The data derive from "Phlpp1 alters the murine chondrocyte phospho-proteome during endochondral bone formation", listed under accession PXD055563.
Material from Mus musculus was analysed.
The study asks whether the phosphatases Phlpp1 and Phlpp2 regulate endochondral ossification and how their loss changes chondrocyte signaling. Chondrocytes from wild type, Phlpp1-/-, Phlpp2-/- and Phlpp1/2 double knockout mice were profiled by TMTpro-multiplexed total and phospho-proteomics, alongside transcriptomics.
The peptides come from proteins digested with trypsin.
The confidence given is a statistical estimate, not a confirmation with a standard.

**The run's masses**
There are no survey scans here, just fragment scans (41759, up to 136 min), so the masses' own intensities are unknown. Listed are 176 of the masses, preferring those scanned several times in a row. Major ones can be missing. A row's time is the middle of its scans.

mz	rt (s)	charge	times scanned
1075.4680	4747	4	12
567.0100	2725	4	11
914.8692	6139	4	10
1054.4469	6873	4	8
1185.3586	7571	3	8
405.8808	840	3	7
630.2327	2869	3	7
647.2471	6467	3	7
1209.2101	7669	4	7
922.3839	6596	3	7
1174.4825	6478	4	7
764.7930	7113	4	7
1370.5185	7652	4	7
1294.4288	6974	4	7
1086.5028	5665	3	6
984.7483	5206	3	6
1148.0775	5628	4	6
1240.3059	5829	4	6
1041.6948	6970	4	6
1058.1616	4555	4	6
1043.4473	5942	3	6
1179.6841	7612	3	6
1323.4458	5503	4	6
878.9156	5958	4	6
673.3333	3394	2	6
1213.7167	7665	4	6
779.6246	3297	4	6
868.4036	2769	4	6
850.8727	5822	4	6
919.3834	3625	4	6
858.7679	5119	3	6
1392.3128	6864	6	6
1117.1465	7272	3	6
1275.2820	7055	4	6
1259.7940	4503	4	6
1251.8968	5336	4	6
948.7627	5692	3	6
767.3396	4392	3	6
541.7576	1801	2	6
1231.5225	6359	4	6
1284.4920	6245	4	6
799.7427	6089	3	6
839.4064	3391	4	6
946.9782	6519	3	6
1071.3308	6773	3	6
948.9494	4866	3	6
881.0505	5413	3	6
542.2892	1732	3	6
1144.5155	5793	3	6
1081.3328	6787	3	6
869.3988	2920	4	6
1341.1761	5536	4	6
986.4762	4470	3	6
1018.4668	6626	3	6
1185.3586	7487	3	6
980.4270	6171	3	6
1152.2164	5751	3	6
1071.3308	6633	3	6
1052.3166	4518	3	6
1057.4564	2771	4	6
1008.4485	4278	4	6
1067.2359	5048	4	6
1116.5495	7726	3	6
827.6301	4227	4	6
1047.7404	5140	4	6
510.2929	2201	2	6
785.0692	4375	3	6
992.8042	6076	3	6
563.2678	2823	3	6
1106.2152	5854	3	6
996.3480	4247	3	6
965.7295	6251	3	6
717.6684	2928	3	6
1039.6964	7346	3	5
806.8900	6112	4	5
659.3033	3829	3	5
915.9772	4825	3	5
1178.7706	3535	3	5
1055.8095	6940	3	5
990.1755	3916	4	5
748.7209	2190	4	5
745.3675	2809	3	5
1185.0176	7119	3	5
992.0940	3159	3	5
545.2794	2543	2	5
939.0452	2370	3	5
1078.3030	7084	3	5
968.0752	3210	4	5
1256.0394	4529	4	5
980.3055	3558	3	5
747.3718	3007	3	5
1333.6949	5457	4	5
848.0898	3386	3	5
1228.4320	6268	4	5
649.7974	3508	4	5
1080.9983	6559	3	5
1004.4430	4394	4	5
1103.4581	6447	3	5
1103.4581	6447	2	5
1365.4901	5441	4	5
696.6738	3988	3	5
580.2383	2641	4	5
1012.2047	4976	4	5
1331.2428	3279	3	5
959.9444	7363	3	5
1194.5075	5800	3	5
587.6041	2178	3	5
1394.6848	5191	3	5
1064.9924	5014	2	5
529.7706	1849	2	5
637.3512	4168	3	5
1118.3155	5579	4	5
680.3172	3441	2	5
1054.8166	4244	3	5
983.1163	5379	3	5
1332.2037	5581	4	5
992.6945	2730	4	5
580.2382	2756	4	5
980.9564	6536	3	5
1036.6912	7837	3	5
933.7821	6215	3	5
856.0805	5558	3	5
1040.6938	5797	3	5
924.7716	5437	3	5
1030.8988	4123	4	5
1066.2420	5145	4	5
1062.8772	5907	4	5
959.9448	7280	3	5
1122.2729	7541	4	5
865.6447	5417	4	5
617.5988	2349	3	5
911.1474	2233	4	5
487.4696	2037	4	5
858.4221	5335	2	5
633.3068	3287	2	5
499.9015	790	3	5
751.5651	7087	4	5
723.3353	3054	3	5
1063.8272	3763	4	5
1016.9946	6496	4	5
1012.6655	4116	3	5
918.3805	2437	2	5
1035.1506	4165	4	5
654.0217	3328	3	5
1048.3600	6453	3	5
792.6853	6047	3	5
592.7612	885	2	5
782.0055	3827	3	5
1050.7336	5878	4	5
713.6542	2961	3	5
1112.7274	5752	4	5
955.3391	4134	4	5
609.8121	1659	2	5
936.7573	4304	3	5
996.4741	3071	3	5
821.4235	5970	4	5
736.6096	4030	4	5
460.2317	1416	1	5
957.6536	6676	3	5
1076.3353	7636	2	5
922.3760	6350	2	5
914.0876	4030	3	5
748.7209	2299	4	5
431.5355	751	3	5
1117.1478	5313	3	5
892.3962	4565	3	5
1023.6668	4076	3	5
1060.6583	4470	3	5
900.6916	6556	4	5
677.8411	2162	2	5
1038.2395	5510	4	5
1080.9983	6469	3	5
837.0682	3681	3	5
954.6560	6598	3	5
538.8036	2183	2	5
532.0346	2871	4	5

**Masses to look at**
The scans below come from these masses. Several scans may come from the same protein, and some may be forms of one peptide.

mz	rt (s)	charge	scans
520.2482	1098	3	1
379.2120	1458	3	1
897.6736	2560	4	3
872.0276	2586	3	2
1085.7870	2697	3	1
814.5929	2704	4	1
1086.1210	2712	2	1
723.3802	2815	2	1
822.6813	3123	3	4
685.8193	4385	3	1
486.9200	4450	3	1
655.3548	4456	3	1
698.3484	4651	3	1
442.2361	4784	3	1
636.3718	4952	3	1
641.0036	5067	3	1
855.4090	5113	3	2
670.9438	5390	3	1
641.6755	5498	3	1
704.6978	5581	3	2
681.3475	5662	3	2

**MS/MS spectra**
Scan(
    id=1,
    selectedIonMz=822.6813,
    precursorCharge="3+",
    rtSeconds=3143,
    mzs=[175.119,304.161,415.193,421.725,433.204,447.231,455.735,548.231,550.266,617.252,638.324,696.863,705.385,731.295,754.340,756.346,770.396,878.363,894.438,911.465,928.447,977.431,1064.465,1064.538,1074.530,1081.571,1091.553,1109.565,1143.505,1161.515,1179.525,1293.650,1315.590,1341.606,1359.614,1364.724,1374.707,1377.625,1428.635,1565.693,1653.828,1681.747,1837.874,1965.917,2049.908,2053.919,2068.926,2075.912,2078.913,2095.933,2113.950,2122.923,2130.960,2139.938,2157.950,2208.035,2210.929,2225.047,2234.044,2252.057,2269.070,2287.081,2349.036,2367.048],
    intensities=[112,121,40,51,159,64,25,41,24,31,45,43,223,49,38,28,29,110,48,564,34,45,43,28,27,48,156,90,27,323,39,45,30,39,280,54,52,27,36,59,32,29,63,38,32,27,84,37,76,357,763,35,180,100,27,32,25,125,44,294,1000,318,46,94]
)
Proposed peptides:
* (+304.21)-ERDHS(+79.97)PTPSVFNS(+79.97)DEER - 98%
Fragment assignments:
| m/z | ion |
|---|---|
| 175.119 | y1 |
| 304.161 | y2 |
| 415.193 | y3-H2O |
| 421.725 | b4^2 |
| 433.204 | y3 |
| 548.231 | y4 |
| 617.252 | y5-H3PO4 |
| 696.863 | b10-H3PO4^2 |
| 705.385 | b3 |
| 731.295 | y6-H3PO4 |
| 770.396 | b11-H3PO4^2 |
| 878.363 | y7-H3PO4 |
| 911.465 | b5-H3PO4 |
| 977.431 | y8-H3PO4 |
| 1064.465 | y9-H3PO4 |
| 1109.565 | b7-H3PO4 |
| 1161.515 | y10-H3PO4 |
| 1293.650 | b9-H3PO4 |
| 1359.614 | y12-H3PO4 |
| 1653.828 | b12-H3PO4 |

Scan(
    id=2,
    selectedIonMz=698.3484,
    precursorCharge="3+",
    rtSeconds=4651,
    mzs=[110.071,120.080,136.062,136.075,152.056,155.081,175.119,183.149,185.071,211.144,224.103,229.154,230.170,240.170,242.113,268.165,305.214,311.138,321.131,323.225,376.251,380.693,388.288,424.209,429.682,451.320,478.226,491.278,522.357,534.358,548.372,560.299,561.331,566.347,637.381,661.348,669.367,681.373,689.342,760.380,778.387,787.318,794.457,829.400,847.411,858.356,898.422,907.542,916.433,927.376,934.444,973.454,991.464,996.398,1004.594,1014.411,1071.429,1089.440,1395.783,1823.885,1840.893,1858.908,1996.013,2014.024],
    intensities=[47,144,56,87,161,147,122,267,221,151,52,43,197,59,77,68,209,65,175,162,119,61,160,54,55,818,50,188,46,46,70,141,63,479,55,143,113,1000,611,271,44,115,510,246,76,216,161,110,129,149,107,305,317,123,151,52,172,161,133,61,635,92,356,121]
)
Proposed peptides:
* (+304.21)-ADS(+79.97)EASSGPLLDDK(+304.21) - 99%
Fragment assignments:
| m/z | ion |
|---|---|
| 155.081 | internal GP |
| 183.149 | internal PL-CO |
| 211.144 | internal PL |
| 224.103 | internal SGP-H2O |
| 242.113 | internal SGP |
| 268.165 | internal GPL |
| 305.214 | cleaved tag |
| 376.251 | b1 |
| 451.320 | y1 |
| 491.278 | b2 |
| 560.299 | b3-H3PO4 |
| 566.347 | y2 |
| 681.373 | y3 |
| 689.342 | b4-H3PO4 |
| 760.380 | b5-H3PO4 |
| 787.318 | b4 |
| 794.457 | y4 |
| 847.411 | b6-H3PO4 |
| 858.356 | b5 |
| 907.542 | y5 |
| 927.376 | b6-H2O |
| 934.444 | b7-H3PO4 |
| 991.464 | b8-H3PO4 |
| 1004.594 | y6 |
| 1014.411 | b7-H2O |
| 1071.429 | b8-H2O |
| 1089.440 | b8 |

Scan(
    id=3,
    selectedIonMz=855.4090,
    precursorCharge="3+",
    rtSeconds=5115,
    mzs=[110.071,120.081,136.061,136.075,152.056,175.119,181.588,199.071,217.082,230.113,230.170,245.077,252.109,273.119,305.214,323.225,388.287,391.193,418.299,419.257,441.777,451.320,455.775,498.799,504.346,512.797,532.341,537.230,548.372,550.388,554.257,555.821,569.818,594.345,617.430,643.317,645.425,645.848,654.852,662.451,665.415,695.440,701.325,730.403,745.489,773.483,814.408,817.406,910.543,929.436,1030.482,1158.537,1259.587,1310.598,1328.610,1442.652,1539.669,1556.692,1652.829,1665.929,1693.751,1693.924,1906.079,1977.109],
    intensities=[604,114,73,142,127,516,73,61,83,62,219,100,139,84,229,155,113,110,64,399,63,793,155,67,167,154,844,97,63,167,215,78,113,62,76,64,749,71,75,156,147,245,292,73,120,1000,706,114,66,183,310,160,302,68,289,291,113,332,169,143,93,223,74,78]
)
Proposed peptides:
* (+304.21)-NLLQHNNS(+79.97)TQTDIFYTDR - 95%
Fragment assignments:
| m/z | ion |
|---|---|
| 110.071 | Imm-H |
| 120.081 | Imm-F |
| 136.075 | Imm-Y |
| 175.119 | y1 |
| 199.071 | internal TD-H2O |
| 217.082 | internal TD |
| 230.113 | internal TQ |
| 252.109 | internal HN |
| 273.119 | y2-NH3 |
| 305.214 | cleaved tag |
| 391.193 | y3 |
| 419.257 | b1 |
| 455.775 | b5^2 |
| 504.346 | a2 |
| 512.797 | b6^2 |
| 532.341 | b2 |
| 537.230 | y4-NH3 |
| 554.257 | y4 |
| 569.818 | b7^2 |
| 617.430 | a3 |
| 645.425 | b3 |
| 654.852 | b9-H3PO4^2 |
| 701.325 | y5 |
| 745.489 | a4 |
| 773.483 | b4 |
| 814.408 | y6 |
| 910.543 | b5 |
| 929.436 | y7 |
| 1030.482 | y8 |
| 1158.537 | y9 |
| 1259.587 | y10 |
| 1328.610 | y11-H3PO4 |
| 1442.652 | y12-H3PO4 |
| 1556.692 | y13-H3PO4 |
| 1652.829 | b12-H3PO4 |
| 1693.751 | y14-H3PO4 |

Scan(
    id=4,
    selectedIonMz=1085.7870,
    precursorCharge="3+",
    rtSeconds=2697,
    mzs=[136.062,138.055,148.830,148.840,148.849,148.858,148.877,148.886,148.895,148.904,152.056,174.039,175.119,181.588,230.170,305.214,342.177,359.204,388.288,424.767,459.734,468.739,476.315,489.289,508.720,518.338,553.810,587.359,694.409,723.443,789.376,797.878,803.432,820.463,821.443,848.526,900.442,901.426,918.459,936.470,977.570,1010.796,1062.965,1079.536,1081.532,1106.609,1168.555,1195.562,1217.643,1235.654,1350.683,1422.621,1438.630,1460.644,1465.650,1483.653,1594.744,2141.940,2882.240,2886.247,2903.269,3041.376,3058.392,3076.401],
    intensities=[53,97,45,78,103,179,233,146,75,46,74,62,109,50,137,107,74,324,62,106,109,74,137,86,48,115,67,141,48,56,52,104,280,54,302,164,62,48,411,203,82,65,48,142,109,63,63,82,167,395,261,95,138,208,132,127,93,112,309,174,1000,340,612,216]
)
Proposed peptides:
* (+304.21)-GRS(+79.97)TDDYS(+79.97)EADEDDEEEGK(+304.21)PSR - 65%
* (+304.21)-GRST(+79.97)DDYS(+79.97)EADEDDEEEGK(+304.21)PSR - 20%
* (+304.21)-GRSTDDY(+79.97)S(+79.97)EADEDDEEEGK(+304.21)PSR - 10%
Fragment assignments (top candidate):
| m/z | ion |
|---|---|
| 175.119 | y1 |
| 305.214 | cleaved tag |
| 342.177 | y3-NH3 |
| 359.204 | y3 |
| 424.767 | y5^2 |
| 459.734 | b6-H3PO4^2 |
| 489.289 | y6^2 |
| 508.720 | b6^2 |
| 518.338 | b2 |
| 553.810 | y7^2 |
| 587.359 | b3-H3PO4 |
| 797.878 | y11^2 |
| 803.432 | b5-H3PO4 |
| 848.526 | y5 |
| 918.459 | b6-H3PO4 |
| 977.570 | y6 |
| 1081.532 | b7-H3PO4 |
| 1106.609 | y7 |
| 1217.643 | y8-H2O |
| 1235.654 | y8 |
| 1350.683 | y9 |
| 1594.744 | y11 |
| 2141.940 | y16-H3PO4 |

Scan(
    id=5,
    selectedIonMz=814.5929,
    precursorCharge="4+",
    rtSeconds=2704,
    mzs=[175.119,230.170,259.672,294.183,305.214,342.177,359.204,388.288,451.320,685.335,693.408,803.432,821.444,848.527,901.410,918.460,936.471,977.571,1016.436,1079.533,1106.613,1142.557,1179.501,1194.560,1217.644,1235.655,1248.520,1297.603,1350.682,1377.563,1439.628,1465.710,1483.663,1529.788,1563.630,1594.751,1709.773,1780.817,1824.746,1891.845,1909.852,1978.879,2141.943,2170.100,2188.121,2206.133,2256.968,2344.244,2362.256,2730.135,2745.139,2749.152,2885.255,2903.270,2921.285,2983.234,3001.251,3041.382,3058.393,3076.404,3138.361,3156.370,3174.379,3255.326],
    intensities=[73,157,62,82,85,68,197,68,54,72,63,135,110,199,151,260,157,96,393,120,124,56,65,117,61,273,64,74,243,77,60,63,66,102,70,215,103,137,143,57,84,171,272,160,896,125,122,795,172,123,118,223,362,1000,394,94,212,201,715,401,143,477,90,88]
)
Proposed peptides:
* (+304.21)-GRS(+79.97)TDDYS(+79.97)EADEDDEEEGK(+304.21)PSR - 98%
Fragment assignments:
| m/z | ion |
|---|---|
| 175.119 | y1 |
| 259.672 | b2^2 |
| 294.183 | b3-H3PO4^2 |
| 305.214 | cleaved tag |
| 342.177 | y3-NH3 |
| 359.204 | y3 |
| 685.335 | b3 |
| 803.432 | b5-H3PO4 |
| 848.527 | y5 |
| 901.410 | b5 |
| 918.460 | b6-H3PO4 |
| 977.571 | y6 |
| 1016.436 | b6 |
| 1106.613 | y7 |
| 1179.501 | b7 |
| 1217.644 | y8-H2O |
| 1235.655 | y8 |
| 1248.520 | b8-H3PO4 |
| 1350.682 | y9 |
| 1377.563 | b9-H3PO4 |
| 1465.710 | y10 |
| 1563.630 | b11-H3PO4 |
| 1594.751 | y11 |
| 1709.773 | y12 |
| 1780.817 | y13 |
| 1891.845 | y14-H2O |
| 1909.852 | y14 |
| 1978.879 | y15-H3PO4 |
| 2141.943 | y16-H3PO4 |
| 2256.968 | y17-H3PO4 |

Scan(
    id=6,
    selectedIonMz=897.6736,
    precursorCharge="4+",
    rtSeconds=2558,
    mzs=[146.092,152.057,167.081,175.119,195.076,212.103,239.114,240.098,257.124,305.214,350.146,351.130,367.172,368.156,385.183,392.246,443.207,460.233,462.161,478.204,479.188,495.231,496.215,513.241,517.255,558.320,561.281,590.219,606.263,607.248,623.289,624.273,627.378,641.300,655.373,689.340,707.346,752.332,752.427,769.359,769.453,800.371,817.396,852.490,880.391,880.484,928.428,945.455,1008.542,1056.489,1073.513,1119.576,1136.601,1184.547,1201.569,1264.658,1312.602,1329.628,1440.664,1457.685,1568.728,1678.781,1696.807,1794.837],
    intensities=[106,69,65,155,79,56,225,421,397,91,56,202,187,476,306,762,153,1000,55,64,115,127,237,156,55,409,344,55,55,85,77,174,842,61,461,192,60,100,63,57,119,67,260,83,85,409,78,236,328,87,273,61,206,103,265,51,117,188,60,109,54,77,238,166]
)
Proposed peptides:
* (+304.21)-SPS(+79.97)PPQQQQQQQQQQQQQQQQQTPGMR - 99%
Fragment assignments:
| m/z | ion |
|---|---|
| 175.119 | y1 |
| 257.124 | internal QQ |
| 305.214 | cleaved tag |
| 385.183 | internal QQQ |
| 392.246 | b1 |
| 443.207 | y4-NH3 |
| 460.233 | y4 |
| 513.241 | internal QQQQ |
| 558.320 | b3-H3PO4 |
| 561.281 | y5 |
| 655.373 | b4-H3PO4 |
| 689.340 | y6 |
| 707.346 | internal PPQQQQ |
| 752.427 | b5-H3PO4 |
| 800.371 | y7-NH3 |
| 817.396 | y7 |
| 880.484 | b6-H3PO4 |
| 928.428 | y8-NH3 |
| 945.455 | y8 |
| 1008.542 | b7-H3PO4 |
| 1056.489 | y9-NH3 |
| 1073.513 | y9 |
| 1136.601 | b8-H3PO4 |
| 1184.547 | y10-NH3 |
| 1201.569 | y10 |
| 1264.658 | b9-H3PO4 |
| 1312.602 | y11-NH3 |
| 1329.628 | y11 |
| 1440.664 | y12-NH3 |
| 1457.685 | y12 |
| 1568.728 | y13-NH3 |

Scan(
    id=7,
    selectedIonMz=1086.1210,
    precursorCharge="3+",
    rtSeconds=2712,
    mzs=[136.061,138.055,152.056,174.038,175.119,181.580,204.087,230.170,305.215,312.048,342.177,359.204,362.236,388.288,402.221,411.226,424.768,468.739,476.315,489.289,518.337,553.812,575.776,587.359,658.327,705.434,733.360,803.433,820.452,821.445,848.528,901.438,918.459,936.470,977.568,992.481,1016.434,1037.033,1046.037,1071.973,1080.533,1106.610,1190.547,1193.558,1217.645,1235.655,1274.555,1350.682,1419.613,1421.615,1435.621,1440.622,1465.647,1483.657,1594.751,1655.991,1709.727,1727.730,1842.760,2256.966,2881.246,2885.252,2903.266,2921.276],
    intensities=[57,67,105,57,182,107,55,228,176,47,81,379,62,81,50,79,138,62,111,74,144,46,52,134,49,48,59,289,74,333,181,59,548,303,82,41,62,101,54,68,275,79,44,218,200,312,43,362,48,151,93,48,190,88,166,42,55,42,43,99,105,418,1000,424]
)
Proposed peptides:
* (+304.21)-GRSTDDY(+79.97)S(+79.97)EADEDDEEEGK(+304.21)PSR at M+1 - 95%
Fragment assignments:
| m/z | ion |
|---|---|
| 175.119 | y1 |
| 305.215 | cleaved tag |
| 342.177 | y3-NH3 |
| 359.204 | y3 |
| 362.236 | b1 |
| 402.221 | b5-H2O^2 |
| 411.226 | b5^2 |
| 424.768 | y5^2 |
| 468.739 | b6^2 |
| 489.289 | y6^2 |
| 518.337 | b2 |
| 553.812 | y7^2 |
| 587.359 | b3-H2O |
| 733.360 | y10^2 |
| 803.433 | b5-H2O |
| 821.445 | b5 |
| 848.528 | y5 |
| 918.459 | b6-H2O |
| 936.470 | b6 |
| 977.568 | y6 |
| 1106.610 | y7 |
| 1217.645 | y8-H2O |
| 1235.655 | y8 |
| 1350.682 | y9 |
| 1594.751 | y11 |

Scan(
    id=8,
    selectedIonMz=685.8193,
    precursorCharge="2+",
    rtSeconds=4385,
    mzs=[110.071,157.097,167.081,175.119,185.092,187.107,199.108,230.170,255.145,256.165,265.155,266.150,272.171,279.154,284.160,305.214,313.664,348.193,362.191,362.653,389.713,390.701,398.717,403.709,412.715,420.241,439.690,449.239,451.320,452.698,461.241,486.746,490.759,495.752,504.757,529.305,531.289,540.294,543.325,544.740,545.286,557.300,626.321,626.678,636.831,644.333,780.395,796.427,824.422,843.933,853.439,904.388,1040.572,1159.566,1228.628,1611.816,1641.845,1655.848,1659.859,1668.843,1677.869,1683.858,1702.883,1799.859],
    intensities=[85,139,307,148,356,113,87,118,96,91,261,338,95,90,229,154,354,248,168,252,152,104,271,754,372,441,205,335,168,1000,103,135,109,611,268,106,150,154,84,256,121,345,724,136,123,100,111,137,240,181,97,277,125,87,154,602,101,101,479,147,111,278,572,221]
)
Proposed peptides:
* (+304.21)-DHS(+79.97)PTPSVF - 98%
Fragment assignments:
| m/z | ion |
|---|---|
| 110.071 | Imm-H |
| 265.155 | y2 |
| 266.150 | internal PSV-H2O |
| 284.160 | internal PSV |
| 305.214 | cleaved tag |
| 362.191 | b4-H3PO4^2 |
| 412.715 | b5-H3PO4^2 |
| 420.241 | b1 |
| 449.239 | y4 |
| 452.698 | b5-H2O^2 |
| 461.241 | b6-H3PO4^2 |
| 504.757 | b7-H3PO4^2 |
| 529.305 | a2 |
| 544.740 | b7-H2O^2 |
| 557.300 | b2 |
| 626.321 | b3-H3PO4 |
| 636.831 | precursor-H3PO4^2 |
| 824.422 | b5-H3PO4 |
| 904.388 | b5-H2O |

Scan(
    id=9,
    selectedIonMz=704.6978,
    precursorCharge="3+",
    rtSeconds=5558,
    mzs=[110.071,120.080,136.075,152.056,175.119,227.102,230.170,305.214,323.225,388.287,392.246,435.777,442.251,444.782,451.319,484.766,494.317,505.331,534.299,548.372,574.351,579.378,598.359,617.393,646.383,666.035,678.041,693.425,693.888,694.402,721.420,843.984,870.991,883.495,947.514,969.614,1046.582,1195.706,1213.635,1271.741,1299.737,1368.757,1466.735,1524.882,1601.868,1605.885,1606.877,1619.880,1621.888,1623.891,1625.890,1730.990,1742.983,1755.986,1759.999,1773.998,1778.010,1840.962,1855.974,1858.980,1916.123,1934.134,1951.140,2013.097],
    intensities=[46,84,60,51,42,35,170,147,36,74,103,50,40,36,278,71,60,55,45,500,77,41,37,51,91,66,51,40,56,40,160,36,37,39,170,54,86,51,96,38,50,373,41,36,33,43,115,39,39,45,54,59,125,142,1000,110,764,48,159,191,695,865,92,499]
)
Proposed peptides:
* (+304.21)-SIS(+79.97)FPEVPRS(+79.97)PK(+304.21) - 99%
Fragment assignments:
| m/z | ion |
|---|---|
| 120.080 | Imm-F |
| 305.214 | cleaved tag |
| 392.246 | b1 |
| 435.777 | y5-H3PO4^2 |
| 451.319 | y1 |
| 484.766 | y5^2 |
| 505.331 | b2 |
| 534.299 | y6^2 |
| 548.372 | y2 |
| 574.351 | b3-H3PO4 |
| 598.359 | y8-H3PO4^2 |
| 617.393 | y3-H3PO4 |
| 721.420 | b4-H3PO4 |
| 947.514 | b6-H3PO4 |
| 969.614 | y6-H3PO4 |
| 1046.582 | b7-H3PO4 |
| 1195.706 | y8-H3PO4 |
| 1299.737 | b9-H3PO4 |
| 1466.735 | b10-H3PO4 |

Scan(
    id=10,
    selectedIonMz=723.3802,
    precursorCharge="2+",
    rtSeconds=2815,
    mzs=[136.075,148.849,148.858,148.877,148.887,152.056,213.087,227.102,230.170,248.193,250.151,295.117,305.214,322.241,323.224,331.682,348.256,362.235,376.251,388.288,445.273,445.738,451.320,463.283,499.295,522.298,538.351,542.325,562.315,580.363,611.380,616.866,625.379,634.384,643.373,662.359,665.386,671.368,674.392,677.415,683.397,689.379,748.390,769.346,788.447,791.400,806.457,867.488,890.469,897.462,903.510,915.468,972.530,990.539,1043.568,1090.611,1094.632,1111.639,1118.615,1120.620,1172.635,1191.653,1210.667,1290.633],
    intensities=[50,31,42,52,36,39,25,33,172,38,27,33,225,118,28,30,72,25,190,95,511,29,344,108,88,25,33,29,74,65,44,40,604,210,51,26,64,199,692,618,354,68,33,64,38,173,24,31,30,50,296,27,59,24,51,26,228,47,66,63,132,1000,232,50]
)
Proposed peptides:
* (+304.21)-AS(+79.97)PEPEK(+304.21) - 99%
Fragment assignments:
| m/z | ion |
|---|---|
| 305.214 | cleaved tag |
| 348.256 | a1 |
| 376.251 | b1 |
| 445.273 | b2-H3PO4 |
| 451.320 | y1 |
| 542.325 | b3-H3PO4 |
| 580.363 | y2 |
| 671.368 | b4-H3PO4 |
| 674.392 | precursor-H3PO4^2 |
| 677.415 | y3 |
| 769.346 | b4 |
| 788.447 | y4-H2O |
| 806.457 | y4 |
| 897.462 | b6-H3PO4 |
| 903.510 | y5 |
| 972.530 | y6-H3PO4 |

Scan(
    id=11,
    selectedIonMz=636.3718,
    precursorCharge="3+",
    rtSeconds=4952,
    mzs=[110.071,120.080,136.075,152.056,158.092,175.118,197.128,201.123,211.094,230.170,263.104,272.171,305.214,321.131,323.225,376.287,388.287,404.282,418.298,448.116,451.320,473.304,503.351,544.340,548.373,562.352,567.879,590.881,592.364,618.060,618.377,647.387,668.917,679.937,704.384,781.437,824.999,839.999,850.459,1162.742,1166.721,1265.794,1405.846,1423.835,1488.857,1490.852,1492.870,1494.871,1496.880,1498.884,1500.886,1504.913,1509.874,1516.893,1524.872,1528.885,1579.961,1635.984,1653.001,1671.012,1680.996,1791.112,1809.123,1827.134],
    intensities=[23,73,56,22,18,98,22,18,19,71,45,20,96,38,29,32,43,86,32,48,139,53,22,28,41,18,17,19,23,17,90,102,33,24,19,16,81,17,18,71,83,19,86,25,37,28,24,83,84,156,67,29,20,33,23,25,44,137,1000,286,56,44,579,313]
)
Proposed peptides:
* (+304.21)-VS(+79.97)AVSK(+304.21)PVLYR - 99%
Fragment assignments:
| m/z | ion |
|---|---|
| 136.075 | Imm-Y |
| 158.092 | y1-NH3 |
| 175.118 | y1 |
| 305.214 | cleaved tag |
| 376.287 | a1 |
| 404.282 | b1 |
| 473.304 | b2-H3PO4 |
| 544.340 | b3-H3PO4 |
| 647.387 | y5 |
| 668.917 | y9^2 |
| 679.937 | b8-H3PO4^2 |
| 1162.742 | b6-H3PO4 |
| 1166.721 | y7 |
| 1265.794 | y8 |
| 1405.846 | y10-H3PO4 |

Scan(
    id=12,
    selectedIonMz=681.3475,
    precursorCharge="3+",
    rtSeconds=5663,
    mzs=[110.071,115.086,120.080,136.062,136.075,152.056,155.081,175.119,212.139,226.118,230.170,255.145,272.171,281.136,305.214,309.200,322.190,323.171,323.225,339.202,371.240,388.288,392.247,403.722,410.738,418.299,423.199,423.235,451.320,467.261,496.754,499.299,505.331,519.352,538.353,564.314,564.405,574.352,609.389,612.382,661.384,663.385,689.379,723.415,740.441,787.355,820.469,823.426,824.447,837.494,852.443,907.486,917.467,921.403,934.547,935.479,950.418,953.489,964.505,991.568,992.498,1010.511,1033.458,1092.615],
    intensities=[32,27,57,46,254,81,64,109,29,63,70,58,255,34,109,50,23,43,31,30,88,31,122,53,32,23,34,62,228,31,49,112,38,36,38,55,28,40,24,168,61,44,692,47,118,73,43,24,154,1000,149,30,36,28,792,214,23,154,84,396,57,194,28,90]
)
Proposed peptides:
* (+304.21)-SLS(+79.97)DYTGPPQLQVPR - 99%
Fragment assignments:
| m/z | ion |
|---|---|
| 136.075 | Imm-Y |
| 155.081 | internal GP |
| 175.119 | y1 |
| 226.118 | internal PQ |
| 255.145 | y2-NH3 |
| 272.171 | y2 |
| 305.214 | cleaved tag |
| 323.171 | internal PPQ |
| 339.202 | internal PQL |
| 371.240 | y3 |
| 392.247 | b1 |
| 410.738 | y7-NH3^2 |
| 467.261 | internal PQLQ |
| 499.299 | y4 |
| 505.331 | b2 |
| 564.314 | internal PPQLQ |
| 574.352 | b3-H3PO4 |
| 612.382 | y5 |
| 663.385 | internal PPQLQV |
| 689.379 | b4-H3PO4 |
| 723.415 | y6-NH3 |
| 740.441 | y6 |
| 787.355 | b4 |
| 820.469 | y7-NH3 |
| 837.494 | y7 |
| 852.443 | b5-H3PO4 |
| 934.547 | y8 |
| 950.418 | b5 |
| 953.489 | b6-H3PO4 |
| 991.568 | y9 |
| 1010.511 | b7-H3PO4 |
| 1033.458 | b6-H2O |
| 1092.615 | y10 |

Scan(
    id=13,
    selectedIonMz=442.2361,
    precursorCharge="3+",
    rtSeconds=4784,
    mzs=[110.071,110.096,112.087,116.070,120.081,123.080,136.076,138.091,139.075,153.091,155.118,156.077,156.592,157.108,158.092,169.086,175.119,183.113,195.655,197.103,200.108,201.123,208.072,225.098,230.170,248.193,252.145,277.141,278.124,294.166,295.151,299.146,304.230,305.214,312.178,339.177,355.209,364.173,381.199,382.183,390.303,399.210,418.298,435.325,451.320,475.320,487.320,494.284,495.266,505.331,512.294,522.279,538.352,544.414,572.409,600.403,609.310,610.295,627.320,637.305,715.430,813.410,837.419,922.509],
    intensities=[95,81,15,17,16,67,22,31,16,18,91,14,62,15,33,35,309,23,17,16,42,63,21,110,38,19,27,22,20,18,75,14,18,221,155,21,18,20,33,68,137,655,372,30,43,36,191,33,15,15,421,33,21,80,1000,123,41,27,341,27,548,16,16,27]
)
Proposed peptides:
* (+304.21)-LS(+79.97)LDLSHR - 99%
Fragment assignments:
| m/z | ion |
|---|---|
| 110.071 | Imm-H |
| 112.087 | Imm-R-NH3 |
| 156.592 | y2^2 |
| 157.108 | y1-H2O |
| 158.092 | y1-NH3 |
| 175.119 | y1 |
| 183.113 | internal LS-H2O |
| 197.103 | internal SH-CO |
| 200.108 | y3^2 |
| 201.123 | internal LS |
| 225.098 | internal SH |
| 294.166 | y2-H2O |
| 295.151 | y2-NH3 |
| 305.214 | cleaved tag |
| 312.178 | y2 |
| 381.199 | y3-H2O |
| 382.183 | y3-NH3 |
| 390.303 | a1 |
| 399.210 | y3 |
| 418.298 | b1 |
| 487.320 | b2-H3PO4 |
| 494.284 | y4-H2O |
| 495.266 | y4-NH3 |
| 512.294 | y4 |
| 600.403 | b3-H3PO4 |
| 609.310 | y5-H2O |
| 610.295 | y5-NH3 |
| 627.320 | y5 |
| 715.430 | b4-H3PO4 |
| 813.410 | b4 |

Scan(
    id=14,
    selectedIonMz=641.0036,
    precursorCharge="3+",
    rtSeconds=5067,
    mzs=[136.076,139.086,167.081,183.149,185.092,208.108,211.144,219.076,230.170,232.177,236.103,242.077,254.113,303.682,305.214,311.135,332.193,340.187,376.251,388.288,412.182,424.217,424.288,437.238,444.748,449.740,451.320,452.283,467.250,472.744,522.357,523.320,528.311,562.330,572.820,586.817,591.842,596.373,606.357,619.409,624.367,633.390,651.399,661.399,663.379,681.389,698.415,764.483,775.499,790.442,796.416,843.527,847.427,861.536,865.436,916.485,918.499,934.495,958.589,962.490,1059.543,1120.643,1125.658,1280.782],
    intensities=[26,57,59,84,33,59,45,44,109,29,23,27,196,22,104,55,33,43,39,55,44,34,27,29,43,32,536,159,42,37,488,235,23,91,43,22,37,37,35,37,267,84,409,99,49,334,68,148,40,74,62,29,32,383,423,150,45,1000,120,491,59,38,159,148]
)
Proposed peptides:
* (+304.21)-AWVEQ(+0.98)EGVS(+79.97)VK(+304.21) - 35%
* (+304.21)-AWVEQEGVS(+79.97)VK(+304.21) at M+1 - 35%
Fragment assignments (top candidate):
| m/z | ion |
|---|---|
| 305.214 | cleaved tag |
| 376.251 | b1 |
| 437.238 | y5^2 |
| 451.320 | y1 |
| 562.330 | b2 |
| 619.409 | y3-H3PO4 |
| 661.399 | b3 |
| 775.499 | y5-H3PO4 |
| 790.442 | b4 |

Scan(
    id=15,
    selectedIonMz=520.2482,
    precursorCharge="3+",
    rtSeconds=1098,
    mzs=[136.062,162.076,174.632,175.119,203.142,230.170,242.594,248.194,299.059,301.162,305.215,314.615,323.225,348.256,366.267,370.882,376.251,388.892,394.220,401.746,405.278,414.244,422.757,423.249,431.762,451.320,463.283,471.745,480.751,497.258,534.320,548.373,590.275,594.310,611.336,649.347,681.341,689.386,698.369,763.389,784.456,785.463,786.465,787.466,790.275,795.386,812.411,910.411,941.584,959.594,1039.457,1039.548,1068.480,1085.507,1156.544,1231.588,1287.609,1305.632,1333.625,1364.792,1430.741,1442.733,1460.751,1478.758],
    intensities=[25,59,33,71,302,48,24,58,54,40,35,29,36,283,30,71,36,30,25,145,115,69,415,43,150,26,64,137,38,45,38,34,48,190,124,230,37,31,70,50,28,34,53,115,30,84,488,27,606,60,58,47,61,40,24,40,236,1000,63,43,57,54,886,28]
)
Proposed peptides:
* (+304.21)-ASADNSPGRGS(+79.97)R - 90%
* (+304.21)-ASADNS(+79.97)PGRGSR - 10%
Fragment assignments (top candidate):
| m/z | ion |
|---|---|
| 175.119 | y1 |
| 301.162 | y3-H3PO4 |
| 305.215 | cleaved tag |
| 348.256 | a1 |
| 376.251 | b1 |
| 463.283 | b2 |
| 534.320 | b3 |
| 611.336 | y6-H3PO4 |
| 649.347 | b4 |
| 698.369 | y7-H3PO4 |
| 763.389 | b5 |
| 812.411 | y8-H3PO4 |
| 1085.507 | y11-H3PO4 |

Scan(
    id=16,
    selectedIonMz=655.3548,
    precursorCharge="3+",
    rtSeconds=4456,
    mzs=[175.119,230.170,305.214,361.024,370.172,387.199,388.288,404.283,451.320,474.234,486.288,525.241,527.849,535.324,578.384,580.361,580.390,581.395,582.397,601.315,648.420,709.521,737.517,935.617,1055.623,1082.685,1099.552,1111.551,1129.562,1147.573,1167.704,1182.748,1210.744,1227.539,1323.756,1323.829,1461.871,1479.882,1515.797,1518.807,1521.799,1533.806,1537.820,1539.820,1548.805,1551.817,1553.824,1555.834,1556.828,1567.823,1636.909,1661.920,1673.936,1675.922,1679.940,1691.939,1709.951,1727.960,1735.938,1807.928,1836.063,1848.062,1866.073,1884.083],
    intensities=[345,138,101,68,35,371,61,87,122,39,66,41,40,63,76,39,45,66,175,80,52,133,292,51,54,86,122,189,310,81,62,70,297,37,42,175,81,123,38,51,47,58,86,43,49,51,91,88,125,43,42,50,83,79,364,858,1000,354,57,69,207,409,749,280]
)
Proposed peptides:
* (+304.21)-K(+304.21)PTFQLS(+79.97)SPDR - 55%
* (+304.21)-K(+304.21)PTFQLSS(+79.97)PDR - 40%
Fragment assignments (top candidate):
| m/z | ion |
|---|---|
| 175.119 | y1 |
| 305.214 | cleaved tag |
| 370.172 | y3-NH3 |
| 387.199 | y3 |
| 474.234 | y4 |
| 709.521 | a1 |
| 737.517 | b1 |
| 935.617 | b3 |
| 1082.685 | b4 |
| 1129.562 | y10-H3PO4 |
| 1182.748 | a5 |
| 1210.744 | b5 |
| 1227.539 | y10 |
| 1323.829 | b6 |
| 1479.882 | b8-H3PO4 |

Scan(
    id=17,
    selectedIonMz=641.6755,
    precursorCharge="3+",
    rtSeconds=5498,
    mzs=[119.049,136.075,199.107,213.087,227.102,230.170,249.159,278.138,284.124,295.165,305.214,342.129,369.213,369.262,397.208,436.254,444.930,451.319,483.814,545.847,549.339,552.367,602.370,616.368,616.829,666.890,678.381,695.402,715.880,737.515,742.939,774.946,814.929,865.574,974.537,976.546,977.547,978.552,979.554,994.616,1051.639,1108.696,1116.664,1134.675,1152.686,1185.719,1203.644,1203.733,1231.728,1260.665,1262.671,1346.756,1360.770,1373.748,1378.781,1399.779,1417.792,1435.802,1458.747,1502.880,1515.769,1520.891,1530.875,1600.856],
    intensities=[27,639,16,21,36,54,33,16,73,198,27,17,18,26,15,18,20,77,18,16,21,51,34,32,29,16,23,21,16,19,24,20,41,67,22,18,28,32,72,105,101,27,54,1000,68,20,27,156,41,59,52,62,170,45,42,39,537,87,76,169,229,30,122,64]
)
Proposed peptides:
* (+304.21)-K(+304.21)QEGT(+79.97)PEGLYL - 99%
Fragment assignments:
| m/z | ion |
|---|---|
| 136.075 | Imm-Y |
| 199.107 | internal PE-CO |
| 227.102 | internal PE |
| 284.124 | internal PEG |
| 295.165 | y2 |
| 305.214 | cleaved tag |
| 369.262 | b1^2 |
| 397.208 | internal PEGL |
| 616.368 | b6-H3PO4^2 |
| 616.829 | b5^2 |
| 737.515 | b1 |
| 814.929 | b9^2 |
| 865.574 | b2 |
| 994.616 | b3 |
| 1051.639 | b4 |
| 1134.675 | b5-H3PO4 |
| 1231.728 | b6-H3PO4 |
| 1360.770 | b7-H3PO4 |
| 1417.792 | b8-H3PO4 |
| 1458.747 | b7 |
| 1515.769 | b8 |
| 1530.875 | b9-H3PO4 |

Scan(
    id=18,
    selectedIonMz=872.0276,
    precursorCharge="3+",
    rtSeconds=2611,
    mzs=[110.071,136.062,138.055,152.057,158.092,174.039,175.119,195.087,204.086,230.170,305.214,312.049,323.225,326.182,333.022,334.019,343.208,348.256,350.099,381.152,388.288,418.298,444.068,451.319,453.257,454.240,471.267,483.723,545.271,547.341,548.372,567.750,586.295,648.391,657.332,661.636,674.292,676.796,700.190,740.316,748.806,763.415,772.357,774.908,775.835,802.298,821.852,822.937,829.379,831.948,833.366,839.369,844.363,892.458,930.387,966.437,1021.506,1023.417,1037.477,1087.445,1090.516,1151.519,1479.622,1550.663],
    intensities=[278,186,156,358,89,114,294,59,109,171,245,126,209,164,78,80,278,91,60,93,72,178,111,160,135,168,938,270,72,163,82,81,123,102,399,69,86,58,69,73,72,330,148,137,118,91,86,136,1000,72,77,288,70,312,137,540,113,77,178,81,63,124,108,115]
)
Proposed peptides:
* (+304.21)-IETDEES(+79.97)C(+57.02)DNAHGDADQPAR - 99%
Fragment assignments:
| m/z | ion |
|---|---|
| 110.071 | Imm-H |
| 158.092 | y1-NH3 |
| 175.119 | y1 |
| 195.087 | internal HG |
| 305.214 | cleaved tag |
| 326.182 | y3-NH3 |
| 343.208 | y3 |
| 381.152 | internal AHGD |
| 418.298 | b1 |
| 453.257 | y4-H2O |
| 454.240 | y4-NH3 |
| 471.267 | y4 |
| 483.723 | y9^2 |
| 547.341 | b2 |
| 567.750 | y11-NH3^2 |
| 586.295 | y5 |
| 648.391 | b3 |
| 657.332 | y6 |
| 763.415 | b4 |
| 772.357 | y7 |
| 829.379 | y8 |
| 839.369 | precursor-H3PO4^3 |
| 844.363 | b12-H3PO4^2 |
| 892.458 | b5 |
| 930.387 | b14-H3PO4^2 |
| 966.437 | y9 |
| 1021.506 | b6 |
| 1023.417 | b16-H3PO4^2 |
| 1037.477 | y10 |
| 1087.445 | b17-H3PO4^2 |
| 1090.516 | b7-H3PO4 |
| 1151.519 | y11 |
| 1479.622 | b10-H3PO4 |
| 1550.663 | b11-H3PO4 |

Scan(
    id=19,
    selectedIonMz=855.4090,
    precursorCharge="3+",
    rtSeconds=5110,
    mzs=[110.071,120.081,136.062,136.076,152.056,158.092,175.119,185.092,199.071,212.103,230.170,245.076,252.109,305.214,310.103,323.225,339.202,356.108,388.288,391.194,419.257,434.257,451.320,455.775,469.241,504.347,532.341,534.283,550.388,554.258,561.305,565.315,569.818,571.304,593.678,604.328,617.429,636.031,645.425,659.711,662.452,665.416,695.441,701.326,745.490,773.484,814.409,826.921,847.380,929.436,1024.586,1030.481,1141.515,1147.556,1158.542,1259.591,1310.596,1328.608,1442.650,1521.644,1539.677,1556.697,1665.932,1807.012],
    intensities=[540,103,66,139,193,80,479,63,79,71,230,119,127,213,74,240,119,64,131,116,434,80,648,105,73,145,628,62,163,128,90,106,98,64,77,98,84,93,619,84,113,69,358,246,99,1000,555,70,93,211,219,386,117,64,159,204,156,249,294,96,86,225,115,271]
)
Same precursor as scan 3 and at about the same time. Recurring here: that scan's y3, y4, y5, y6, y7, y8, y9 and y10.
Proposed peptides:
* (+304.21)-NLLQHNNS(+79.97)TQTDIFYTDR - 99%
Fragment assignments:
| m/z | ion |
|---|---|
| 110.071 | Imm-H |
| 120.081 | Imm-F |
| 136.076 | Imm-Y |
| 158.092 | y1-NH3 |
| 175.119 | y1 |
| 252.109 | internal HN |
| 305.214 | cleaved tag |
| 391.194 | y3 |
| 419.257 | b1 |
| 455.775 | b5^2 |
| 504.347 | a2 |
| 532.341 | b2 |
| 554.258 | y4 |
| 561.305 | b7-NH3^2 |
| 569.818 | b7^2 |
| 604.328 | b8-H3PO4^2 |
| 617.429 | a3 |
| 645.425 | b3 |
| 701.326 | y5 |
| 745.490 | a4 |
| 773.484 | b4 |
| 814.409 | y6 |
| 826.921 | b12-H3PO4^2 |
| 847.380 | y14-H3PO4^2 |
| 929.436 | y7 |
| 1024.586 | b6 |
| 1030.481 | y8 |
| 1141.515 | y9-NH3 |
| 1158.542 | y9 |
| 1259.591 | y10 |
| 1328.608 | y11-H3PO4 |
| 1442.650 | y12-H3PO4 |
| 1556.697 | y13-H3PO4 |

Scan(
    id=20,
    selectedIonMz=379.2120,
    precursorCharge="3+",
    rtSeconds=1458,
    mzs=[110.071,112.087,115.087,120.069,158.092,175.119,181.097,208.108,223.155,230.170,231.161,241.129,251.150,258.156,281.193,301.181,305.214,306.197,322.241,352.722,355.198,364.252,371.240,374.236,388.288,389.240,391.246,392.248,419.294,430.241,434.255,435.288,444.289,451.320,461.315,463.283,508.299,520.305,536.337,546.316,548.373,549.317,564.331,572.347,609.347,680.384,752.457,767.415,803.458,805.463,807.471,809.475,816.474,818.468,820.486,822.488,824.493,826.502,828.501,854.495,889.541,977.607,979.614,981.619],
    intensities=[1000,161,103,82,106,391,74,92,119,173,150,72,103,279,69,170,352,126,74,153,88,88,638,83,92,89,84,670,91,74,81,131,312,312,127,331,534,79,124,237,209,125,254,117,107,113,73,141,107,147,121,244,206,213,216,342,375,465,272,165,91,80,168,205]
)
Proposed peptides:
* (+304.21)-SATHLM(+15.99)R - 90%
Fragment assignments:
| m/z | ion |
|---|---|
| 110.071 | Imm-H |
| 112.087 | Imm-R-NH3 |
| 158.092 | y1-NH3 |
| 175.119 | y1 |
| 258.156 | y2-CH4SO |
| 305.214 | cleaved tag |
| 364.252 | a1 |
| 371.240 | y3-CH4SO |
| 392.248 | b1 |
| 435.288 | a2 |
| 463.283 | b2 |
| 508.299 | y4-CH4SO |
| 536.337 | a3 |
| 546.316 | b3-H2O |
| 564.331 | b3 |
| 609.347 | y5-CH4SO |
| 680.384 | y6-CH4SO |

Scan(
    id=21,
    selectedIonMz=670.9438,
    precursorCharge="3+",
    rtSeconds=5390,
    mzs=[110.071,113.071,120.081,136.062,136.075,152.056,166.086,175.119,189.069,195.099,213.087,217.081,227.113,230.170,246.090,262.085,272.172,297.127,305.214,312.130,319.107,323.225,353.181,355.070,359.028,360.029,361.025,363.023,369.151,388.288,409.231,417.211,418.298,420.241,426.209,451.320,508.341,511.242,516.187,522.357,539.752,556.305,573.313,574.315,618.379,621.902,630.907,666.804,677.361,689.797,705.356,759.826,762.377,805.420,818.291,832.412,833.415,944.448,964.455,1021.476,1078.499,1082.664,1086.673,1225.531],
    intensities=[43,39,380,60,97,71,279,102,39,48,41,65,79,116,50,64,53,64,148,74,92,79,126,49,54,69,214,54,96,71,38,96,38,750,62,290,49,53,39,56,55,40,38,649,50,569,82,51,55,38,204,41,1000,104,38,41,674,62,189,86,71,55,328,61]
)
Proposed peptides:
* (+304.21)-DPGMGAMGGM(+15.99)GGGM(+15.99)GGGMF - 95%
Fragment assignments:
| m/z | ion |
|---|---|
| 120.081 | Imm-F |
| 166.086 | y1 |
| 189.069 | internal GM |
| 246.090 | internal GMG |
| 262.085 | internal GGM(+15.99) |
| 297.127 | y2 |
| 305.214 | cleaved tag |
| 319.107 | internal GGM(+15.99)G |
| 420.241 | b1 |
| 556.305 | b3-H2O |
| 574.315 | b3 |
| 677.361 | a4 |
| 705.356 | b4 |
| 762.377 | b5 |
| 805.420 | a6 |
| 833.415 | b6 |
| 964.455 | b7 |
| 1021.476 | b8 |
| 1078.499 | b9 |
| 1225.531 | b10 |

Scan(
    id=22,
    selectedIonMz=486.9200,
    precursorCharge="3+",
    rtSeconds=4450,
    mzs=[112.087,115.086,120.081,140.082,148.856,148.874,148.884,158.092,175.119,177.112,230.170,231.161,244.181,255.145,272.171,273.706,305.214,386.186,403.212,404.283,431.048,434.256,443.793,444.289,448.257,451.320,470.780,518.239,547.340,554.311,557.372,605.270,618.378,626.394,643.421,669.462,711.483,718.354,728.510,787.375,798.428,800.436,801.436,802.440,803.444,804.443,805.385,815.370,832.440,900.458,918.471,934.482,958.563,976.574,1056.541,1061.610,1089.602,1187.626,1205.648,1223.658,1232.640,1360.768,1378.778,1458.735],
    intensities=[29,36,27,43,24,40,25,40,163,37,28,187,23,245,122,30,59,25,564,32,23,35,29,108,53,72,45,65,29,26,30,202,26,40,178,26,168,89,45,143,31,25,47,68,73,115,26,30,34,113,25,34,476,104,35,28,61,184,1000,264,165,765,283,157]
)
Proposed peptides:
* (+304.21)-RIS(+79.97)LSDMPR - 99%
Fragment assignments:
| m/z | ion |
|---|---|
| 112.087 | Imm-R-NH3 |
| 158.092 | y1-NH3 |
| 175.119 | y1 |
| 231.161 | b1^2 |
| 255.145 | y2-NH3 |
| 272.171 | y2 |
| 305.214 | cleaved tag |
| 386.186 | y3-NH3 |
| 403.212 | y3 |
| 518.239 | y4 |
| 557.372 | b2-NH3 |
| 605.270 | y5 |
| 643.421 | b3-H3PO4 |
| 718.354 | y6 |
| 787.375 | y7-H3PO4 |
| 900.458 | y8-H3PO4 |
| 958.563 | b6-H3PO4 |
| 1056.541 | b6 |
| 1089.602 | b7-H3PO4 |
| 1458.735 | precursor |

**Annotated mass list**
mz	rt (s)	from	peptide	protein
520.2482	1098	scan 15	(+304.21)-ASADNSPGRGS(+79.97)R (site uncertain)	Arhgap39
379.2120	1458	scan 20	(+304.21)-SATHLM(+15.99)R	Anxa8
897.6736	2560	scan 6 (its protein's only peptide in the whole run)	(+304.21)-SPS(+79.97)PPQQQQQQQQQQQQQQQQQTPGMR	Arhgap17 (rests on one peptide)
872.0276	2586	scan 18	(+304.21)-IETDEES(+79.97)C(+57.02)DNAHGDADQPAR	Rsf1
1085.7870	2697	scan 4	(+304.21)-GRS(+79.97)TDDYS(+79.97)EADEDDEEEGK(+304.21)PSR (site uncertain)	Rsf1
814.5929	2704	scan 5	(+304.21)-GRS(+79.97)TDDYS(+79.97)EADEDDEEEGK(+304.21)PSR	Rsf1
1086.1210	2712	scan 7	(+304.21)-GRSTDDY(+79.97)S(+79.97)EADEDDEEEGK(+304.21)PSR at M+1	Rsf1
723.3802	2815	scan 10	(+304.21)-AS(+79.97)PEPEK(+304.21)	Zmynd8
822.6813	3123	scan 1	(+304.21)-ERDHS(+79.97)PTPSVFNS(+79.97)DEER	Fip1l1
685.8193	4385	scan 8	(+304.21)-DHS(+79.97)PTPSVF	Fip1l1
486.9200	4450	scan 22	(+304.21)-RIS(+79.97)LSDMPR	Zmynd8
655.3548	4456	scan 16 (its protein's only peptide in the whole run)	(+304.21)-K(+304.21)PTFQLS(+79.97)SPDR (site uncertain)	Dnttip2 (rests on one peptide)
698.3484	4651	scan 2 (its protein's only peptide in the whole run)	(+304.21)-ADS(+79.97)EASSGPLLDDK(+304.21)	Srgap3 (rests on one peptide)
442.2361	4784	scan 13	(+304.21)-LS(+79.97)LDLSHR	Dlg5
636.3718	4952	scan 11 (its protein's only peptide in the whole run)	(+304.21)-VS(+79.97)AVSK(+304.21)PVLYR	Arhgap35 (rests on one peptide)
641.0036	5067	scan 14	(+304.21)-AWVEQ(+0.98)EGVS(+79.97)VK(+304.21) (only a guess)	Anxa8, if the peptide is right
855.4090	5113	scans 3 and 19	(+304.21)-NLLQHNNS(+79.97)TQTDIFYTDR	Dlg5
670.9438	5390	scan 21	(+304.21)-DPGMGAMGGM(+15.99)GGGM(+15.99)GGGMF	Hspd1
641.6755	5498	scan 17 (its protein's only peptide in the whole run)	(+304.21)-K(+304.21)QEGT(+79.97)PEGLYL	Psmc1 (rests on one peptide)
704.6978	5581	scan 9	(+304.21)-SIS(+79.97)FPEVPRS(+79.97)PK(+304.21)	Svil
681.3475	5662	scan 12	(+304.21)-SLS(+79.97)DYTGPPQLQVPR	Svil

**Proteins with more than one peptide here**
- Scans 1 and 8: 2 peptides of Pre-mRNA 3'-end-processing factor FIP1 (Fip1l1, Q9D824). These scans cover residues 475-491 of its 581 residues.
- Scans 3, 13 and 19: 2 peptides of Disks large homolog 5 (Dlg5, E9Q9R9). These scans cover residues 834-851 and 1231-1238 of its 1921 residues.
- Scans 4, 5, 7 and 18: 2 peptides of Remodeling and spacing factor 1 (Rsf1, E9PWW9). These scans cover residues 1279-1300 and 1306-1325 of its 1441 residues.
- Scans 9 and 12: 2 peptides of Supervillin (Svil, Q8K4L3). These scans cover residues 218-229 and 508-522 of its 2170 residues.
- Scans 10 and 22: 2 peptides of Protein kinase C binding protein 1 (Zmynd8, Q80Y82). These scans cover residues 447-455 and 693-699 of its 1255 residues.